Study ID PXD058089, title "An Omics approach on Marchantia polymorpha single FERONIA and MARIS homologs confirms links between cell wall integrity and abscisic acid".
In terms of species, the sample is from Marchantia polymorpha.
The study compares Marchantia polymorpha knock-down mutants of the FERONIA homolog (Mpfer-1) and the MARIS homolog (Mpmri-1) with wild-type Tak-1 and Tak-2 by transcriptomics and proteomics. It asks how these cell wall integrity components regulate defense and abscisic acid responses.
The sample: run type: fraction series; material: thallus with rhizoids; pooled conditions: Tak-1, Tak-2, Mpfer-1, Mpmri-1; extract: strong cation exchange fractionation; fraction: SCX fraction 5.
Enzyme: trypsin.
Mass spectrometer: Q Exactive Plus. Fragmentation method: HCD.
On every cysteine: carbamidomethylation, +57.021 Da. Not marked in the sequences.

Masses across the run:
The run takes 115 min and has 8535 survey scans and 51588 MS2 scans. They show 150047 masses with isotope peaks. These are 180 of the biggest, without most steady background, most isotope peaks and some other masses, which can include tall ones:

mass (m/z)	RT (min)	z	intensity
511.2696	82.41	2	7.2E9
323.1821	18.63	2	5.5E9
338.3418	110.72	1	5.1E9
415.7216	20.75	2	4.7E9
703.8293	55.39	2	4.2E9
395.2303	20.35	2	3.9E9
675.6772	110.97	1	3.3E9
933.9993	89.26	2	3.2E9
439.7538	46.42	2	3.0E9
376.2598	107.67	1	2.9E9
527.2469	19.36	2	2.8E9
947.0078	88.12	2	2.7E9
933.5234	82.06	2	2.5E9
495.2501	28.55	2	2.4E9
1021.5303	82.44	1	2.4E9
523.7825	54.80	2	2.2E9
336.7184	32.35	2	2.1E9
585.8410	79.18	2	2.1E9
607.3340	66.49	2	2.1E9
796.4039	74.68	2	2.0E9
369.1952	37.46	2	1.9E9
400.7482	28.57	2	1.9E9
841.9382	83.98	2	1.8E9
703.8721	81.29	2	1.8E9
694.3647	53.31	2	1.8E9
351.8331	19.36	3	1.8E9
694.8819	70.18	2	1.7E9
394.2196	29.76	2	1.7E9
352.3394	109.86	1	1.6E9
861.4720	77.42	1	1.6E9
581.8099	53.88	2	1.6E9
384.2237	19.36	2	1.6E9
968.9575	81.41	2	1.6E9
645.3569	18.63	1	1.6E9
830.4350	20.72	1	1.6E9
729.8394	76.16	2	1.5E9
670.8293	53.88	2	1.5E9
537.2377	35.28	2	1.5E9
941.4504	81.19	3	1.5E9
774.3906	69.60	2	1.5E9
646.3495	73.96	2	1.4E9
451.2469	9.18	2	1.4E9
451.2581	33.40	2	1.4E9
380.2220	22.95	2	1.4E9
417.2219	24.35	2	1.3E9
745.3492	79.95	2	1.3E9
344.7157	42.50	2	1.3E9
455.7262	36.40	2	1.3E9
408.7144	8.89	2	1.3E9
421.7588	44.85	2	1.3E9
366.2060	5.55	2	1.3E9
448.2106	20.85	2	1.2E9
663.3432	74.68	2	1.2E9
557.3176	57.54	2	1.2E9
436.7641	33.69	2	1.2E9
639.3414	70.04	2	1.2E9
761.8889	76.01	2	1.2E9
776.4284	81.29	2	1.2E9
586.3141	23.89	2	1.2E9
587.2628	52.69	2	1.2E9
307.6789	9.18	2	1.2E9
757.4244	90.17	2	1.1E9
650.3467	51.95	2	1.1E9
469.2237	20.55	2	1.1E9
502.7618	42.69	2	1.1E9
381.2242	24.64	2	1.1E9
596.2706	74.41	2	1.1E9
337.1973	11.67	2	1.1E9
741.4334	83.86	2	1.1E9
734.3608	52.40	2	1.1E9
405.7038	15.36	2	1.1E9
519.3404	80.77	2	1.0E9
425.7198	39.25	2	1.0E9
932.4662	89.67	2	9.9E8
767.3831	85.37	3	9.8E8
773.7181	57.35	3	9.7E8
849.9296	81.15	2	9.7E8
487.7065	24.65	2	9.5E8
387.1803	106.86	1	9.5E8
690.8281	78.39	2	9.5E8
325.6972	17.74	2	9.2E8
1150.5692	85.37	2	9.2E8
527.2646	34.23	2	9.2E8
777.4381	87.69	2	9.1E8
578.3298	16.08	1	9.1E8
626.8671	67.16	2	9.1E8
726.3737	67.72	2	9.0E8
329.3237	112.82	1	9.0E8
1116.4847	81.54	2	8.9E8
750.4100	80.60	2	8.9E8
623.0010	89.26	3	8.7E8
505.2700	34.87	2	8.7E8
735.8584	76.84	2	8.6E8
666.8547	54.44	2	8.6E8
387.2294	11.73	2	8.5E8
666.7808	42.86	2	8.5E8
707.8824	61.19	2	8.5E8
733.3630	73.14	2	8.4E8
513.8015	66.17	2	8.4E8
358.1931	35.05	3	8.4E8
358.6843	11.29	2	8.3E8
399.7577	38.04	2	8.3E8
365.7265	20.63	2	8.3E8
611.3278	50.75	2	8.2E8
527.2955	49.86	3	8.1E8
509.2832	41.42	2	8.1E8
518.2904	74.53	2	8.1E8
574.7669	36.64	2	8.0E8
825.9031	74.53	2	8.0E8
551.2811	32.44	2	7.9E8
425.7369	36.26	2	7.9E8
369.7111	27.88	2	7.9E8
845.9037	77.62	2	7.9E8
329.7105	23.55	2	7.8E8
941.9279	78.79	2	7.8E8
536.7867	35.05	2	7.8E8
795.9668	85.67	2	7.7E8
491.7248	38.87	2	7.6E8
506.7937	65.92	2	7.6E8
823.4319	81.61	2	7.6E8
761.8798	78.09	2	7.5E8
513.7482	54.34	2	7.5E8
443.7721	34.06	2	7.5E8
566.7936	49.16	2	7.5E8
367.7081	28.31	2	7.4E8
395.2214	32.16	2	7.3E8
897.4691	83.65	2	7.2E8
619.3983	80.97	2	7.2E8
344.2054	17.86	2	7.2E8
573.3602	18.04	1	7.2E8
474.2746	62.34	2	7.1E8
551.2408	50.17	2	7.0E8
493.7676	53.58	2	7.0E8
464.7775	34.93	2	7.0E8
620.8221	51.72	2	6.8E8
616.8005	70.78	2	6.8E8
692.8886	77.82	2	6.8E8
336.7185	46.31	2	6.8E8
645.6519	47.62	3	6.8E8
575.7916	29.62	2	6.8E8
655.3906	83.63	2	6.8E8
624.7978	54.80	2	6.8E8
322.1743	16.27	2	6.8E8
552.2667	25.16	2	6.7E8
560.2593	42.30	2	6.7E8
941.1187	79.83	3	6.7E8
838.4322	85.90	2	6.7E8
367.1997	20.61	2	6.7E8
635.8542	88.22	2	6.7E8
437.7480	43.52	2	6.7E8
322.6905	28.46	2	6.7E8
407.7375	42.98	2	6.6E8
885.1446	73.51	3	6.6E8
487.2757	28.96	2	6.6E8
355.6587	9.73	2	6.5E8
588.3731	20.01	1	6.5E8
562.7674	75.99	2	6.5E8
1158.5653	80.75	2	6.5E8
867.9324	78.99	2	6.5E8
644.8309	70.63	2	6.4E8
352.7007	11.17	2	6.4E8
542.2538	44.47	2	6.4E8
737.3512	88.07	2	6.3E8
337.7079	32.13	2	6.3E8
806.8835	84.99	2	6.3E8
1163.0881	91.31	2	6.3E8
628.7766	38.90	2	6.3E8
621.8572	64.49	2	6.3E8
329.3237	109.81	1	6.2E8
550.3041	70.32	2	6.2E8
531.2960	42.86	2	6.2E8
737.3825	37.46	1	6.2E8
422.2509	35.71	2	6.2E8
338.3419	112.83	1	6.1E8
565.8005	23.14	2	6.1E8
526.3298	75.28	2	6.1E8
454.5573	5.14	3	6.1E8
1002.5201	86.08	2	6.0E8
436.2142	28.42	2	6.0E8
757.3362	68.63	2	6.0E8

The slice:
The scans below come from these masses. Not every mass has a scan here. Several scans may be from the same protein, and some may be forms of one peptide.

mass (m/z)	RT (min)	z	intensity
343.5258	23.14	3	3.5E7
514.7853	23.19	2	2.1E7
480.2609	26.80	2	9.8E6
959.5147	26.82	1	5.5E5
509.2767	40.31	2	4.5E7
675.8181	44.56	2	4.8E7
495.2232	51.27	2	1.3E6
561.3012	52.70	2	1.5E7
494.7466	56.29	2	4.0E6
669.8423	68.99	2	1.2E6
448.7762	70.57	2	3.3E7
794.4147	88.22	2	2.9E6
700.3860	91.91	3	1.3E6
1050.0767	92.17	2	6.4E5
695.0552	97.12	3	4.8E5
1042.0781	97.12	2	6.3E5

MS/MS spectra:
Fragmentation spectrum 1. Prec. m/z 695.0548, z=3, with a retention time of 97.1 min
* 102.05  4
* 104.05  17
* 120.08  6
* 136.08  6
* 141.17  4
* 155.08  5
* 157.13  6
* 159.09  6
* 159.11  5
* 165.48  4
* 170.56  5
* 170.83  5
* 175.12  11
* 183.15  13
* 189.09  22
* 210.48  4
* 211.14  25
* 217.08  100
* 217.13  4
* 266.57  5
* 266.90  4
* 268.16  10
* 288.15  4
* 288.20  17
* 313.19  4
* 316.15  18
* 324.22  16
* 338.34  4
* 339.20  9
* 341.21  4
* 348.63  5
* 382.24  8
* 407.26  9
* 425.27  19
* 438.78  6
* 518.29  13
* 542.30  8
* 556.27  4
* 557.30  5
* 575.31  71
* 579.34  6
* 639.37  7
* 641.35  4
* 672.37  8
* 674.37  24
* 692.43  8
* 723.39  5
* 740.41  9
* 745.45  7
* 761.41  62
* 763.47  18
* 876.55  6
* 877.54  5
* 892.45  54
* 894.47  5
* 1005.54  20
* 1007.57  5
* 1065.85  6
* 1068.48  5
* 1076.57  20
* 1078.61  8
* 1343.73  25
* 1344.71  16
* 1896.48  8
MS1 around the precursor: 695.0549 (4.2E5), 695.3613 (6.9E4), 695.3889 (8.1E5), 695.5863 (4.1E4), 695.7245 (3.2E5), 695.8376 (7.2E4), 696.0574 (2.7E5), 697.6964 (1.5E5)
Proposed sequence: SEVPLLTPGIAIMSVGTEIR (confidence 0.99)
Annotated peaks:
b2 217.08
y5 575.31
y7 761.41
y8 892.45
y13 1343.73
int. PL 211.14
y6 674.37
a2 189.09
y9 1005.54
y10 1076.57
int. PLLT 425.27
b3 316.15
M immonium 104.05
y2 288.20
int. PLL 324.22
int. PL-CO 183.15
y4 518.29
y1 175.12
int. PGI 268.16
int. PGIA 339.20
b7 740.41
b11 1078.61
y13²⁺ 672.37
b6 639.37
int. PLLTPG 579.34
y5-H2O 557.30
b10 1007.57
int. PG 155.08
a3 288.15
E immonium 102.05

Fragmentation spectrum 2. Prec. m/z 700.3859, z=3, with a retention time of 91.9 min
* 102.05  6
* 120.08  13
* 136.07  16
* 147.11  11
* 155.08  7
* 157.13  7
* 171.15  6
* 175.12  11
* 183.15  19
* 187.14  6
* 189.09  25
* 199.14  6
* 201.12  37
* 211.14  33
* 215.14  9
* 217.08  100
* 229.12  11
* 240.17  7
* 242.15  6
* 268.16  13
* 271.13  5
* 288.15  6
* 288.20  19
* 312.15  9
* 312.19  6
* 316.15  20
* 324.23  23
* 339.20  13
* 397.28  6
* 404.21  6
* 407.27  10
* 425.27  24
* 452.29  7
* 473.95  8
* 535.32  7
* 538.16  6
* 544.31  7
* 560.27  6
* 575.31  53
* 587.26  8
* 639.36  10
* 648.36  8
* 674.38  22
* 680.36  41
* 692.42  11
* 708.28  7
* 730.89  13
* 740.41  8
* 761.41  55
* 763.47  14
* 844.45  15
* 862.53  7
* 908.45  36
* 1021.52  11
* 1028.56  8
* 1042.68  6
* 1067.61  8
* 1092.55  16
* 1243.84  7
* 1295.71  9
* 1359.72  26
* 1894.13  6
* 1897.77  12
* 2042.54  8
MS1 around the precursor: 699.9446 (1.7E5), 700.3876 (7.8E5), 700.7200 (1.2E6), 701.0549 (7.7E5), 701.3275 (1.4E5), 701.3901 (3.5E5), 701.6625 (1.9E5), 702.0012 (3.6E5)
Compared with scan 1, the neutral mass is about 15.99 Da heavier. Shared peaks include scan 1's b3, b6, b7, y1, y2, y5, y6 and y7. Shifted by that mass, divided by the ion's charge: scan 1's y8 to 908.45, y9 to 1021.52, y13 to 1359.72, y13²⁺ to 680.36.
Proposed sequence: SEVPLLTPGIAIM[+15.9949]SVGTEIR (confidence 0.99)
Annotated peaks:
b2 217.08
y7 761.41
y5 575.31
y13²⁺ 680.36
int. EV-CO 201.12
y8 908.45
int. PL 211.14
y13 1359.72
a2 189.09
int. PLLT 425.27
int. PLL 324.23
y6 674.38
b3 316.15
int. PL-CO 183.15
y2 288.20
y8-CH4SO 844.45
y14²⁺ 730.89
int. PGI 268.16
int. PGIA 339.20
y9 1021.52
int. EV 229.12
y1 175.12
b6 639.36
int. LT 215.14
b7 740.41
y13-CH4SO²⁺ 648.36
int. PG 155.08
int. PGIAI 452.29
E immonium 102.05
int. LT-CO 187.14
int. GIA 242.15
int. LTP 312.19
a3 288.15

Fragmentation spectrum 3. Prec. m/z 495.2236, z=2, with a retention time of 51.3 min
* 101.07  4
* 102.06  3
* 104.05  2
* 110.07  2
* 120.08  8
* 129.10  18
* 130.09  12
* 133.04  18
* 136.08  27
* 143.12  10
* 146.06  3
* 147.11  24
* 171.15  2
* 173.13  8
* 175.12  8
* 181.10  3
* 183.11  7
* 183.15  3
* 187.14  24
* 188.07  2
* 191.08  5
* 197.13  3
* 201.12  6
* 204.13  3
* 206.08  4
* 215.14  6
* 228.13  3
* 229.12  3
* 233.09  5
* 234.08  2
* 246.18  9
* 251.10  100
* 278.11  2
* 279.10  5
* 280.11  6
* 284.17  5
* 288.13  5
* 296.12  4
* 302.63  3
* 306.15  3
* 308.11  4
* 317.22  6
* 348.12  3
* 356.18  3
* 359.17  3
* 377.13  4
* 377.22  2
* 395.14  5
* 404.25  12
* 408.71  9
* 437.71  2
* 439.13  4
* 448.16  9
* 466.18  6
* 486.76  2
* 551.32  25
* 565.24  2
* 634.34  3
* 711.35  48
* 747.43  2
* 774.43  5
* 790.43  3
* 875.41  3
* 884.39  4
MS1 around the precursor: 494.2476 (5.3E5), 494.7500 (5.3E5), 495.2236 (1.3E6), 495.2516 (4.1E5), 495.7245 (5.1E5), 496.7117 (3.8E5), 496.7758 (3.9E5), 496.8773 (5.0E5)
Proposed sequence: DYCFSAVK (confidence 0.99)
Annotated peaks:
a2 251.10
y6 711.35
Y immonium 136.08
y5 551.32
y1 147.11
y1-H2O 129.10
C(cam) immonium 133.04
y4 404.25
y1-NH3 130.09
y2 246.18
F immonium 120.08
int. CFSA 466.18
int. CF-CO 280.11
y3 317.22
int. FSA-H2O 288.13
b2 279.10
int. CFS 395.14
int. CF 308.11
b3 439.13
int. CFS-H2O 377.13
int. FSA 306.15
y6²⁺ 356.18
y7²⁺ 437.71

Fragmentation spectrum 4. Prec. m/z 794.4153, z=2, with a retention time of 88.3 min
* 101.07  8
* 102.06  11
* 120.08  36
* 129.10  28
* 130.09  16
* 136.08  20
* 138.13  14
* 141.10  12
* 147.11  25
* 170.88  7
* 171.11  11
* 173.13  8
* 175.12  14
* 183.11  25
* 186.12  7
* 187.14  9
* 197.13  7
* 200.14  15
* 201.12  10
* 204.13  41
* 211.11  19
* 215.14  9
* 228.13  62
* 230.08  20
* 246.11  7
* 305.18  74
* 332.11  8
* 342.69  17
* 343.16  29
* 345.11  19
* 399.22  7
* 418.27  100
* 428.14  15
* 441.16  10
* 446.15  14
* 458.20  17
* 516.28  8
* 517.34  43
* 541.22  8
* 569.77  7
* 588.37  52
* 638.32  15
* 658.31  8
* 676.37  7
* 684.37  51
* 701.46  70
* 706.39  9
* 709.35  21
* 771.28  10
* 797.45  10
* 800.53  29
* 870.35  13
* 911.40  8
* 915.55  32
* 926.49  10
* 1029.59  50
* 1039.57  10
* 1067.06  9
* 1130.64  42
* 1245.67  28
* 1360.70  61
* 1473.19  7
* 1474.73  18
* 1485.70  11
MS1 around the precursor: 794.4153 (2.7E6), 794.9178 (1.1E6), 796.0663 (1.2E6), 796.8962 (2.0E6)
Proposed sequence: INDDTNDVLAVLTGK (confidence 0.99)
Annotated peaks:
y4 418.27
y3 305.18
y7 701.46
b2 228.13
y13 1360.70
y6 588.37
y10 1029.59
y5 517.34
y11 1130.64
y2 204.13
y9 915.55
b3 343.16
y8 800.53
y12 1245.67
y1-H2O 129.10
y1 147.11
int. ND 230.08
b2-NH3 211.11
int. NDD 345.11
y14 1474.73
b4 458.20
y1-NH3 130.09
a2 200.14
int. NDDT 446.15
b8-NH3 870.35
int. AV 171.11
b7-NH3 771.28
b4-NH3 441.16
int. LT 215.14
int. LT-CO 187.14
int. DDT 332.11
b5-H2O 541.22
y2-H2O 186.12
int. DVLA 399.22
int. LT-H2O 197.13

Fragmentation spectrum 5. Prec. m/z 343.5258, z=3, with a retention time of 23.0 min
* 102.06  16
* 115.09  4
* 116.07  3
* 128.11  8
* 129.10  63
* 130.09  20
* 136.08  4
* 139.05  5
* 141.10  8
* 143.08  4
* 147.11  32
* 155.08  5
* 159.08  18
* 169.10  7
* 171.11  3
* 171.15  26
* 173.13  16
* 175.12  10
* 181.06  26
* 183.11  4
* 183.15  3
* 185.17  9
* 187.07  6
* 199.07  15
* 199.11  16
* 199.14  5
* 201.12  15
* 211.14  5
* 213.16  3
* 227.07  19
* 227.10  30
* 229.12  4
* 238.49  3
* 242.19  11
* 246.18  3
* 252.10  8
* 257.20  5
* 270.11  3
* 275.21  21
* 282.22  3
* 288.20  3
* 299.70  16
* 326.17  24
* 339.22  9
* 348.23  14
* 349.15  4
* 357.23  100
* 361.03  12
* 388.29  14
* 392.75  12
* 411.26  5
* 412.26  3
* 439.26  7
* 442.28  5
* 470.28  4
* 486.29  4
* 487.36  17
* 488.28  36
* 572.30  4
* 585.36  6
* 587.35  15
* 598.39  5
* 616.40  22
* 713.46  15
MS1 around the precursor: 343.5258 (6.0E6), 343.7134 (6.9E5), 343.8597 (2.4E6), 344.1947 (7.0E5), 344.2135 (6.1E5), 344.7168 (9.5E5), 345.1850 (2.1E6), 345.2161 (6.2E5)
Proposed sequence: EDAPEVIKK (confidence 0.99)
Annotated peaks:
y6²⁺ 357.23
y1-H2O 129.10
y1 147.11
int. PEV 326.17
y5 616.40
y2 275.21
y1-NH3 130.09
b2-H2O 227.07
y4 487.36
a1 102.06
y5-H2O²⁺ 299.70
y6 713.46
y3 388.29
y6-H2O²⁺ 348.23
y7²⁺ 392.75
int. PEVI 439.26
y5-H2O 598.39
y2-H2O 257.20
y6³⁺ 238.49

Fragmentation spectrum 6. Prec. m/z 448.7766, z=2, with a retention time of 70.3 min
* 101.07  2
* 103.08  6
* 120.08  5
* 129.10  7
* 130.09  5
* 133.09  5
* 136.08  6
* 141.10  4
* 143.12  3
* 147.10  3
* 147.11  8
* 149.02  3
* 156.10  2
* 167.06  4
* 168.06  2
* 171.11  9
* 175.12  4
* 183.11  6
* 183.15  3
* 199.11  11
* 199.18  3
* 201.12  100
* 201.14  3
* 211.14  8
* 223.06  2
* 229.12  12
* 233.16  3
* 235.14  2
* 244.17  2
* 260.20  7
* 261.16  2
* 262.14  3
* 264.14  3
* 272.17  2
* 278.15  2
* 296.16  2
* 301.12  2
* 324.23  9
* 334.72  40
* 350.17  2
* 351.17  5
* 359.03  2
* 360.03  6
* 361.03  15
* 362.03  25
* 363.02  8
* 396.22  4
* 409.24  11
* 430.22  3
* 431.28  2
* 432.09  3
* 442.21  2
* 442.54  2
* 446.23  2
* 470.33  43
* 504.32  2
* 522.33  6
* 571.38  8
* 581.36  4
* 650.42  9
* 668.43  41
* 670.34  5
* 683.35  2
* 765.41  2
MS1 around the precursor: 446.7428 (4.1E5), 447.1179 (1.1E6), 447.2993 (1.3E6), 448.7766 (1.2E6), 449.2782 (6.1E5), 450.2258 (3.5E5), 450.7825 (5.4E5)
Proposed sequence: DLPTPLIK (confidence 0.80)
Annotated peaks:
a2 201.12
y4 470.33
y6 668.43
y6²⁺ 334.72
b2 229.12
int. PT 199.11
int. LPTP 409.24
y6-H2O 650.42
int. PLI 324.23
int. PT-CO 171.11
int. LP 211.14
y1 147.11
y5 571.38
y1-H2O 129.10
y2 260.20
int. PTPLI 522.33
y1-NH3 130.09
int. LP-CO 183.15
int. PTP 296.16
int. PTP-H2O 278.15

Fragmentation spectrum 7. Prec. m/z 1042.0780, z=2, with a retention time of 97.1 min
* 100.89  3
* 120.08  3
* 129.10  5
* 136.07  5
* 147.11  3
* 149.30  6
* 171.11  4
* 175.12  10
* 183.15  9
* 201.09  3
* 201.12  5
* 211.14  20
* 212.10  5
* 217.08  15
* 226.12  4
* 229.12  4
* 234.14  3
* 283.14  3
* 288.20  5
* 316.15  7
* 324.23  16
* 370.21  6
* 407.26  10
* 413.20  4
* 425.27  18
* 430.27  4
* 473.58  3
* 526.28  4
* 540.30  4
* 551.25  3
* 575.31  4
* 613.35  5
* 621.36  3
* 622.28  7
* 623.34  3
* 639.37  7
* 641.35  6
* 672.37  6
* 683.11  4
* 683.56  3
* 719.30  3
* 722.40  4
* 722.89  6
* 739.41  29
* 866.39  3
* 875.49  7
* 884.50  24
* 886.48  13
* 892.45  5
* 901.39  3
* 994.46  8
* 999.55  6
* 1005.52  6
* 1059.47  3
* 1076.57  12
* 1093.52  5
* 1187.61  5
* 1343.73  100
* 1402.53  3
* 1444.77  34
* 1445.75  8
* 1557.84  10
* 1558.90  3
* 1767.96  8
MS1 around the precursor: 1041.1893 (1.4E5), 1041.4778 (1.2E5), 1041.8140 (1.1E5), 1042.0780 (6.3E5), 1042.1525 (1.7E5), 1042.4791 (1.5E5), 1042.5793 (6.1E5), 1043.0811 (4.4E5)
The same neutral mass as scan 1, in a different charge state and at about the same time. Shared peaks include that scan's y1, y2, y5, y8, y9, y10, y13 and y13²⁺.
Proposed sequence: SEVPLLTPGIAIMSVGTEIR (confidence 0.99)
Annotated peaks:
y13 1343.73
y14 1444.77
y17²⁺ 884.50
int. PL 211.14
int. PLLT 425.27
int. PLL 324.23
b2 217.08
y10 1076.57
y1 175.12
y15 1557.84
int. PL-CO 183.15
b6 639.37
y17-H2O²⁺ 875.49
b3 316.15
y14²⁺ 722.89
y13²⁺ 672.37
y9 1005.52
y2 288.20
int. EV-CO 201.12
y8 892.45
y5 575.31
int. GI 171.11
b5 526.28
b7-H2O 722.40
b4 413.20
int. EV 229.12
b6-H2O 621.36

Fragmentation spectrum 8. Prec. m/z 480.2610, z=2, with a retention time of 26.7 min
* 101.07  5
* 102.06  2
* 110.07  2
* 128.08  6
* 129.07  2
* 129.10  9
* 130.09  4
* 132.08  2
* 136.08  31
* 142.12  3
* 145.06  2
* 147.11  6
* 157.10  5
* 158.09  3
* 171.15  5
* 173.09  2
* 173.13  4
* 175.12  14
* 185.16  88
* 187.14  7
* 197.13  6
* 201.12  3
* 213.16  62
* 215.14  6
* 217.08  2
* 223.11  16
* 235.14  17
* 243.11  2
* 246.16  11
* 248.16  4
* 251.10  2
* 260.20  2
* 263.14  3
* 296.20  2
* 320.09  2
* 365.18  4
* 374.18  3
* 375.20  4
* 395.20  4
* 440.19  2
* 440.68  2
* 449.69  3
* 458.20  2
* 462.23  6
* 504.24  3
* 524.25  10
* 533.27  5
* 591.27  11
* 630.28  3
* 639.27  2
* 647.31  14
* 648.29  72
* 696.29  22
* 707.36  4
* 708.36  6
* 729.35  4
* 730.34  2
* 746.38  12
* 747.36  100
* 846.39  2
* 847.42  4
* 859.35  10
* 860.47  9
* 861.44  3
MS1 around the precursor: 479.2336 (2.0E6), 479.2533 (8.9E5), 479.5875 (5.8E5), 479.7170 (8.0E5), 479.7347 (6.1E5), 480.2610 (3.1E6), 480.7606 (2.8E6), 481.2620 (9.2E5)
Proposed sequence: VLVGSEEAR (confidence 0.99)
Annotated peaks:
y7 747.36
a2 185.16
y6 648.29
b2 213.16
y1 175.12
y2 246.16
y5 591.27
int. VG-CO 129.10
int. VG 157.10
y7-H2O 729.35
y3 375.20
y7-H2O²⁺ 365.18
y4 504.24
y6-H2O 630.28
y1-NH3 158.09
y7²⁺ 374.18
int. SE 217.08
y7-NH3 730.34
E immonium 102.06
int. GS 145.06

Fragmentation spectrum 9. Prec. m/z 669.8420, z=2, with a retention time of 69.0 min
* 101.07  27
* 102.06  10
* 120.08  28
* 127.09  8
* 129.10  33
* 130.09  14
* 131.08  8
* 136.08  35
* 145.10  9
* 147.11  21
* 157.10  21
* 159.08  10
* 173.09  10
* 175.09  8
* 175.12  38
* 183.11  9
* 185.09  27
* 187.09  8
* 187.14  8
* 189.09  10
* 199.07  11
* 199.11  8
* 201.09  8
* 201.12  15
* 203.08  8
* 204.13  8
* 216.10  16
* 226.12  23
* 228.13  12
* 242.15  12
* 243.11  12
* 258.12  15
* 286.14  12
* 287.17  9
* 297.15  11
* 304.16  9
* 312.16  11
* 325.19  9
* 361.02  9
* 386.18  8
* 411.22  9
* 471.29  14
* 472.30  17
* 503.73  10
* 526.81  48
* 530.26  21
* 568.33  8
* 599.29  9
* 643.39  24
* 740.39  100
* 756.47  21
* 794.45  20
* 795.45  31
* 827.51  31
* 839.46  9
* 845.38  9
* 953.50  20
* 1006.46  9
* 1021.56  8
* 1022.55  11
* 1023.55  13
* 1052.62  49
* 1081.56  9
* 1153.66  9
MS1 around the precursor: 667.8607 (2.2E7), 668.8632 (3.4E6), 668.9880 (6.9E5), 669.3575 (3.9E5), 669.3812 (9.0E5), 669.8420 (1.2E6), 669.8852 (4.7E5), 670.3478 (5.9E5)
Proposed sequence: AWQNVPIPEER (confidence 0.99)
Annotated peaks:
y6 740.39
y1 175.12
Q immonium 101.07
y4 530.26
y8 953.50
b2 258.12
E immonium 102.06
y9 1081.56
b5 599.29
y7-H2O²⁺ 411.22
y2 304.16
y7 839.46
b3 386.18

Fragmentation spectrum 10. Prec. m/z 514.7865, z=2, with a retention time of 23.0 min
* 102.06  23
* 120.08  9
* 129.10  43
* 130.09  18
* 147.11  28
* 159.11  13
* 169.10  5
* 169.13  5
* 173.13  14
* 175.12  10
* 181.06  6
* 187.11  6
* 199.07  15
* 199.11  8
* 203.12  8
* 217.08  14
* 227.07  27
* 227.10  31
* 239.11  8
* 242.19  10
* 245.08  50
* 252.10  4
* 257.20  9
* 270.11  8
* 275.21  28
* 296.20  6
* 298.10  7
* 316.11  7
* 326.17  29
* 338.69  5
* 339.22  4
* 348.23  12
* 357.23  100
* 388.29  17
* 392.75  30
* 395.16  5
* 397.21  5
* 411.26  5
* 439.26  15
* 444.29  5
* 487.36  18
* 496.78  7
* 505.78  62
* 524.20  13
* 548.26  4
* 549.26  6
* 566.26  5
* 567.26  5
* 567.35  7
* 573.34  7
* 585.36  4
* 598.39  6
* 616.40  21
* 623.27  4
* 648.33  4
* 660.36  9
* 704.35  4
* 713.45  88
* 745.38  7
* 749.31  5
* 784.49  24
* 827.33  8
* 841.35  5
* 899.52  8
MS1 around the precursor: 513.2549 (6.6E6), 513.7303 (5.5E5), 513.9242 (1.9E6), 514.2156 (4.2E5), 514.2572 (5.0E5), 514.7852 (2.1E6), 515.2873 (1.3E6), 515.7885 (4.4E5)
The same neutral mass as scan 5, at another charge and at about the same time. Shared peaks include that scan's y1, y2, y3, y4, y5, y6, y6²⁺ and y7²⁺.
Proposed sequence: EDAPEVIKK (confidence 0.99)
Annotated peaks:
y6²⁺ 357.23
y6 713.45
precursor-H2O²⁺ 505.78
b2 245.08
y1-H2O 129.10
int. PE 227.10
y7²⁺ 392.75
int. PEV 326.17
y2 275.21
y1 147.11
b2-H2O 227.07
y7 784.49
a1 102.06
y5 616.40
y1-NH3 130.09
y4 487.36
y3 388.29
int. PEVI 439.26
a2 217.08
b5-H2O 524.20
y6-H2O²⁺ 348.23
int. IK 242.19
y2-H2O 257.20
y8 899.52
int. PE-CO 199.11
int. PEVIK 567.35
b3-H2O 298.10
b3 316.11
y5-H2O 598.39
int. AP 169.10
b4-H2O 395.16
int. APEV 397.21
b6-H2O 623.27

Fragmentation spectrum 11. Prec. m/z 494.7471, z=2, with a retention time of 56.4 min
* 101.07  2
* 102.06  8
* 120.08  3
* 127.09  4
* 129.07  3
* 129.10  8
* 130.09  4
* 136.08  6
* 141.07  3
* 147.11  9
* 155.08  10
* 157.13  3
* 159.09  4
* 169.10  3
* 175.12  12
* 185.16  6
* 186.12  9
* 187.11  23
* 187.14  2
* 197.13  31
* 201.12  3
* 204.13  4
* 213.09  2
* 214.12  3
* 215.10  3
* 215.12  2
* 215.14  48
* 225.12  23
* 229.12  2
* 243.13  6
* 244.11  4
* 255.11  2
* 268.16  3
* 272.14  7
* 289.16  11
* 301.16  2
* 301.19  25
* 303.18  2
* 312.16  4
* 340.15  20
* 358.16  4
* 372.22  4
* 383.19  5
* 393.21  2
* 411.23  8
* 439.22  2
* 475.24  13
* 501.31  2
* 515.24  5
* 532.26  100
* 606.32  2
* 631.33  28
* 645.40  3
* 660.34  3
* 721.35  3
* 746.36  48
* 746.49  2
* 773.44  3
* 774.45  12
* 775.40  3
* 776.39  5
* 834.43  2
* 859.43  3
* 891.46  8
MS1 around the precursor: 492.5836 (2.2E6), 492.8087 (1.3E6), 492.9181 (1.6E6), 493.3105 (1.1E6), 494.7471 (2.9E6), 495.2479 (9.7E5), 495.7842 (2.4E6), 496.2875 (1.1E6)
Proposed sequence: ELDVGWNR (confidence 0.99)
Annotated peaks:
y4 532.26
y6 746.36
a2 215.14
y5 631.33
b2-H2O 225.12
int. DV-CO 187.11
b3-H2O 340.15
y3 475.24
y1 175.12
y2 289.16
a1 102.06
y2-NH3 272.14
b2 243.13
y4-NH3 515.24
b3 358.16
int. GW 244.11
W immonium 159.09
int. LD-CO 201.12
int. DV 215.10
b4-H2O 439.22
int. LD 229.12

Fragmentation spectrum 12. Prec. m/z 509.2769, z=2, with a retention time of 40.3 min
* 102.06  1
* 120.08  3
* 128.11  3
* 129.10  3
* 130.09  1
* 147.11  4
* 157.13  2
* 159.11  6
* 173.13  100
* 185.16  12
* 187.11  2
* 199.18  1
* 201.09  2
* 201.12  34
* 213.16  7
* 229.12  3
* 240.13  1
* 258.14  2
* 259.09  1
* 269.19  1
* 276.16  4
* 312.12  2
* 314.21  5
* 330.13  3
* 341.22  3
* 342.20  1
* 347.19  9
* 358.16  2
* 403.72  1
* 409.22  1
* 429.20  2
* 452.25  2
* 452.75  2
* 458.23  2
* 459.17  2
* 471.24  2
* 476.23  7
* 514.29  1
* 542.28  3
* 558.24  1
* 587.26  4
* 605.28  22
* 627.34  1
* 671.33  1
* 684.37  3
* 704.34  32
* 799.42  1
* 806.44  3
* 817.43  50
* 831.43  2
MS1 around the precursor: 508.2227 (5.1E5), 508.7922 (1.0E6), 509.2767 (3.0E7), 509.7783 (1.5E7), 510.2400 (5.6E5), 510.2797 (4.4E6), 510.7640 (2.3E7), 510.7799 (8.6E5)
Proposed sequence: SIIVEEAEK (confidence 0.99)
Annotated peaks:
a2 173.13
y7 817.43
b2 201.12
y6 704.34
y5 605.28
int. IV-CO 185.16
y3 347.19
y4 476.23
int. IV 213.16
b3 314.21
y2 276.16
y1 147.11
y5-H2O 587.26
int. EEA 330.13
y1-H2O 129.10
int. VE 229.12
int. VEE 358.16
int. VEEA 429.20
y2-H2O 258.14
int. IVEE 471.24
int. EA 201.09
y4-H2O 458.23
int. EEA-H2O 312.12
int. EEAE 459.17
y1-NH3 130.09
y7²⁺ 409.22
int. IVE 342.20
E immonium 102.06
int. EE 259.09
y7-H2O 799.42

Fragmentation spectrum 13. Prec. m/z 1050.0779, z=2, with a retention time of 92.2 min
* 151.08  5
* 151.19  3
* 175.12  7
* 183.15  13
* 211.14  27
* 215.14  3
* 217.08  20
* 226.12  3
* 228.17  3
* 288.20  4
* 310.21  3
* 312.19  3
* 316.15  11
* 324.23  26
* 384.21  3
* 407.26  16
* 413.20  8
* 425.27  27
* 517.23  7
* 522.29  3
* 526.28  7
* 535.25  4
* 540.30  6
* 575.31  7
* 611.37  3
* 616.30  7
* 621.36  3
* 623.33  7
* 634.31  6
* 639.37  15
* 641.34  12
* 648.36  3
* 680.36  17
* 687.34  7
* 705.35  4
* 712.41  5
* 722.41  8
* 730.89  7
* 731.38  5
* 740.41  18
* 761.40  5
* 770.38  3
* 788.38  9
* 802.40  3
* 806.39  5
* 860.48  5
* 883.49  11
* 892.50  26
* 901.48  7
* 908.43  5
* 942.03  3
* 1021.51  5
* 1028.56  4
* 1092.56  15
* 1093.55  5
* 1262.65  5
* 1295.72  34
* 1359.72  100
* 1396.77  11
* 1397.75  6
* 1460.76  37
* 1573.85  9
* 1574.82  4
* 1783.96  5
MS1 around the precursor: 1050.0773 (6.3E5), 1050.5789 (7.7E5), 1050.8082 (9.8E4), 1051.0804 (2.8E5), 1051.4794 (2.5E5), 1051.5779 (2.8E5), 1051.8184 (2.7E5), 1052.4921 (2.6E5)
Same neutral mass as scan 2, at another charge and at about the same time. Recurring here: that scan's b6, b7, y1, y2, y5, y13, y13²⁺ and y14²⁺.
Proposed sequence: SEVPLLTPGIAIM[+15.9949]SVGTEIR (confidence 0.99)
Annotated peaks:
y13 1359.72
y14 1460.76
y13-CH4SO 1295.72
int. PLLT 425.27
int. PL 211.14
y17²⁺ 892.50
int. PLL 324.23
b2 217.08
b7 740.41
y13²⁺ 680.36
y10 1092.56
b6 639.37
int. PL-CO 183.15
y17-H2O²⁺ 883.49
y14-CH4SO 1396.77
b3 316.15
y15 1573.85
b4 413.20
b7-H2O 722.41
y14²⁺ 730.89
y5 575.31
b5 526.28
y1 175.12
y2 288.20
y10-CH4SO 1028.56
int. LT 215.14
int. VPL 310.21
a6 611.37
b6-H2O 621.36
y18²⁺ 942.03
y13-CH4SO²⁺ 648.36
int. LTP 312.19

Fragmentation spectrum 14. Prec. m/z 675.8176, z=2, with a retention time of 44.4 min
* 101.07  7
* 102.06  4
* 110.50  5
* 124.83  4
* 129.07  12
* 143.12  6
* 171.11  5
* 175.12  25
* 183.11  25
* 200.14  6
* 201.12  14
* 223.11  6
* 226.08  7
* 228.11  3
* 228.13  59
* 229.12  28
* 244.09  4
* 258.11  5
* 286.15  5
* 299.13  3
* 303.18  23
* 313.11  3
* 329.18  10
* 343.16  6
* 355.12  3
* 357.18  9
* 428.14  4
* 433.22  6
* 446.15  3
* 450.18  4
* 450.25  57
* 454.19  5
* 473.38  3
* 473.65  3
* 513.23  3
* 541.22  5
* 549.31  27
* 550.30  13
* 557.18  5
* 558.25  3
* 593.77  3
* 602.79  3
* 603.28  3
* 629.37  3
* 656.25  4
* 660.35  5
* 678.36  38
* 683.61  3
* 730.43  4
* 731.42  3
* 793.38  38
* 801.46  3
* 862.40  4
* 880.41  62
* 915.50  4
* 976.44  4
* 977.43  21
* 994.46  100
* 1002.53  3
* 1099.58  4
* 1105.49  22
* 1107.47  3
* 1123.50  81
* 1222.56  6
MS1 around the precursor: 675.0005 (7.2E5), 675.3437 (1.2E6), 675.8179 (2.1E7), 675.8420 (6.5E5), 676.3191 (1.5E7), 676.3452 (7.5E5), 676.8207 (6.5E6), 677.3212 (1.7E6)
Proposed sequence: GAVENSDEVFQR (confidence 0.99)
Annotated peaks:
y8 994.46
y9 1123.50
y7 880.41
b3 228.13
y3 450.25
y6 793.38
y5 678.36
int. VE 229.12
y4 549.31
y1 175.12
y2 303.18
y9-H2O 1105.49
y8-NH3 977.43
int. VE-CO 201.12
b2 129.07
a4 329.18
b4 357.18
int. EN-H2O 226.08
a2 101.07
a3 200.14
y3-NH3 433.22
int. VEN 343.16
y10 1222.56
int. AV-CO 143.12
y2-NH3 286.15
b5-NH3 454.19
int. AV 171.11
y5-H2O 660.35
b6-NH3 541.22
y8-H2O 976.44
int. EN 244.09
b7-NH3 656.25
E immonium 102.06
y7-H2O 862.40
int. ENSD 446.15
y10-NH3²⁺ 603.28
b6 558.25

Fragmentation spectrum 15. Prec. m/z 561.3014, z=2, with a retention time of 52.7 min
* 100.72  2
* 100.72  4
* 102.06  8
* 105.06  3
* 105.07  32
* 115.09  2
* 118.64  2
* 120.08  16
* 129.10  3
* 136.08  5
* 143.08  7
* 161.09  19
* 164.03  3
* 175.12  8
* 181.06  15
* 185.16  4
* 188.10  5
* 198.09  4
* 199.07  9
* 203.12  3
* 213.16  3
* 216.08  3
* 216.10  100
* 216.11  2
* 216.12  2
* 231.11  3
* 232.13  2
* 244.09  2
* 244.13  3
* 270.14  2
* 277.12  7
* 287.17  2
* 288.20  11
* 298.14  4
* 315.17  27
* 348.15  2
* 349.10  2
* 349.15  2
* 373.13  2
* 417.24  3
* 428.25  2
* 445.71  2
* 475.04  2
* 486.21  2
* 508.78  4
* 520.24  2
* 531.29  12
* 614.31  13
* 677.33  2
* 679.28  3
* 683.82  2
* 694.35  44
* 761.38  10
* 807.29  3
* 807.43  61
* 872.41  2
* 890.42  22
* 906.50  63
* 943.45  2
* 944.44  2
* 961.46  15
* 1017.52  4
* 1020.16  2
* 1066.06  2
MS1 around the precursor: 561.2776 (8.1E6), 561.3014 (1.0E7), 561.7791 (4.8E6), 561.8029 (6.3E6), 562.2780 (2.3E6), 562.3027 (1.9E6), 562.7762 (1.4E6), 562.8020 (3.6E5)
Proposed sequence: SQVLYNELR (confidence 0.99)
Annotated peaks:
b2 216.10
y7 906.50
y6 807.43
y5 694.35
b3 315.17
y4 531.29
y2 288.20
b2-NH3 199.07
y1 175.12
E immonium 102.06
a2 188.10
Y immonium 136.08
int. VL-CO 185.16
b3-NH3 298.14
y8-NH3 1017.52
b2-H2O 198.09
y8-H2O²⁺ 508.78
int. VL 213.16
y3 417.24
b4 428.25
int. NE 244.09
y5-NH3 677.33
a3 287.17
int. LYNE 520.24
Probably co-isolated: KDQELFEAAA (2+), giving y2 161.09, y3 232.13, b2 244.13, b5 614.31, b6 761.38, b7 890.42, b8 961.46

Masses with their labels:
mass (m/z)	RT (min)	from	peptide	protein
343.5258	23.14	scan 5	EDAPEVIKK	sucrose-phosphate phosphatase (A0A176VW22)
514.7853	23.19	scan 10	EDAPEVIKK	sucrose-phosphate phosphatase (A0A176VW22)
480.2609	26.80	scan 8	VLVGSEEAR	Protein NEOXANTHIN-DEFICIENT 1 (A0AAF6AQ93)
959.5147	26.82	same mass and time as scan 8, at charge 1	VLVGSEEAR	Protein NEOXANTHIN-DEFICIENT 1 (A0AAF6AQ93)
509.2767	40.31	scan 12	SIIVEEAEK	sucrose-phosphate phosphatase (A0A176VW22)
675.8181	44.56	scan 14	GAVENSDEVFQR	sucrose-phosphate phosphatase (A0A176VW22)
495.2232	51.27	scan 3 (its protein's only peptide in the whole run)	DYCFSAVK	P-type ATPase N-terminal domain-containing protein (A0A176WCY6) (rests on one peptide)
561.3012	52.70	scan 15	SQVLYNELR	sucrose-phosphate phosphatase (A0A176VW22)
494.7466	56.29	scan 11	ELDVGWNR	sucrose-phosphate phosphatase (A0A176VW22)
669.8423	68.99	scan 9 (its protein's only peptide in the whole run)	AWQNVPIPEER	Beta-glucosidase (A0A176WKR1) (rests on one peptide)
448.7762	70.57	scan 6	DLPTPLIK (uncertain)	sucrose-phosphate phosphatase (A0A176VW22), if the peptide is right
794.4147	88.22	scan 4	INDDTNDVLAVLTGK	Protein NEOXANTHIN-DEFICIENT 1 (A0AAF6AQ93)
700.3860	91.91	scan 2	SEVPLLTPGIAIM[+15.9949]SVGTEIR	sucrose-phosphate phosphatase (A0A176VW22)
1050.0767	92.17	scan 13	SEVPLLTPGIAIM[+15.9949]SVGTEIR	sucrose-phosphate phosphatase (A0A176VW22)
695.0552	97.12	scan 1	SEVPLLTPGIAIMSVGTEIR	sucrose-phosphate phosphatase (A0A176VW22)
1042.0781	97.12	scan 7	SEVPLLTPGIAIMSVGTEIR	sucrose-phosphate phosphatase (A0A176VW22)

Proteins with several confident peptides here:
- Scans 1, 2, 5, 7, 10, 11, 12, 13, 14 and 15: 6 peptides of sucrose-phosphate phosphatase (AXG93_523s1040, A0A176VW22). These scans cover residues 54-82, 96-112, 135-143 and 301-312 of its 503 residues. Scan 6 may belong here too.
- Scans 4 and 8: 2 peptides of Protein NEOXANTHIN-DEFICIENT 1 (Mp_1g14820, A0AAF6AQ93). These scans cover residues 97-105 and 239-253 of its 298 residues.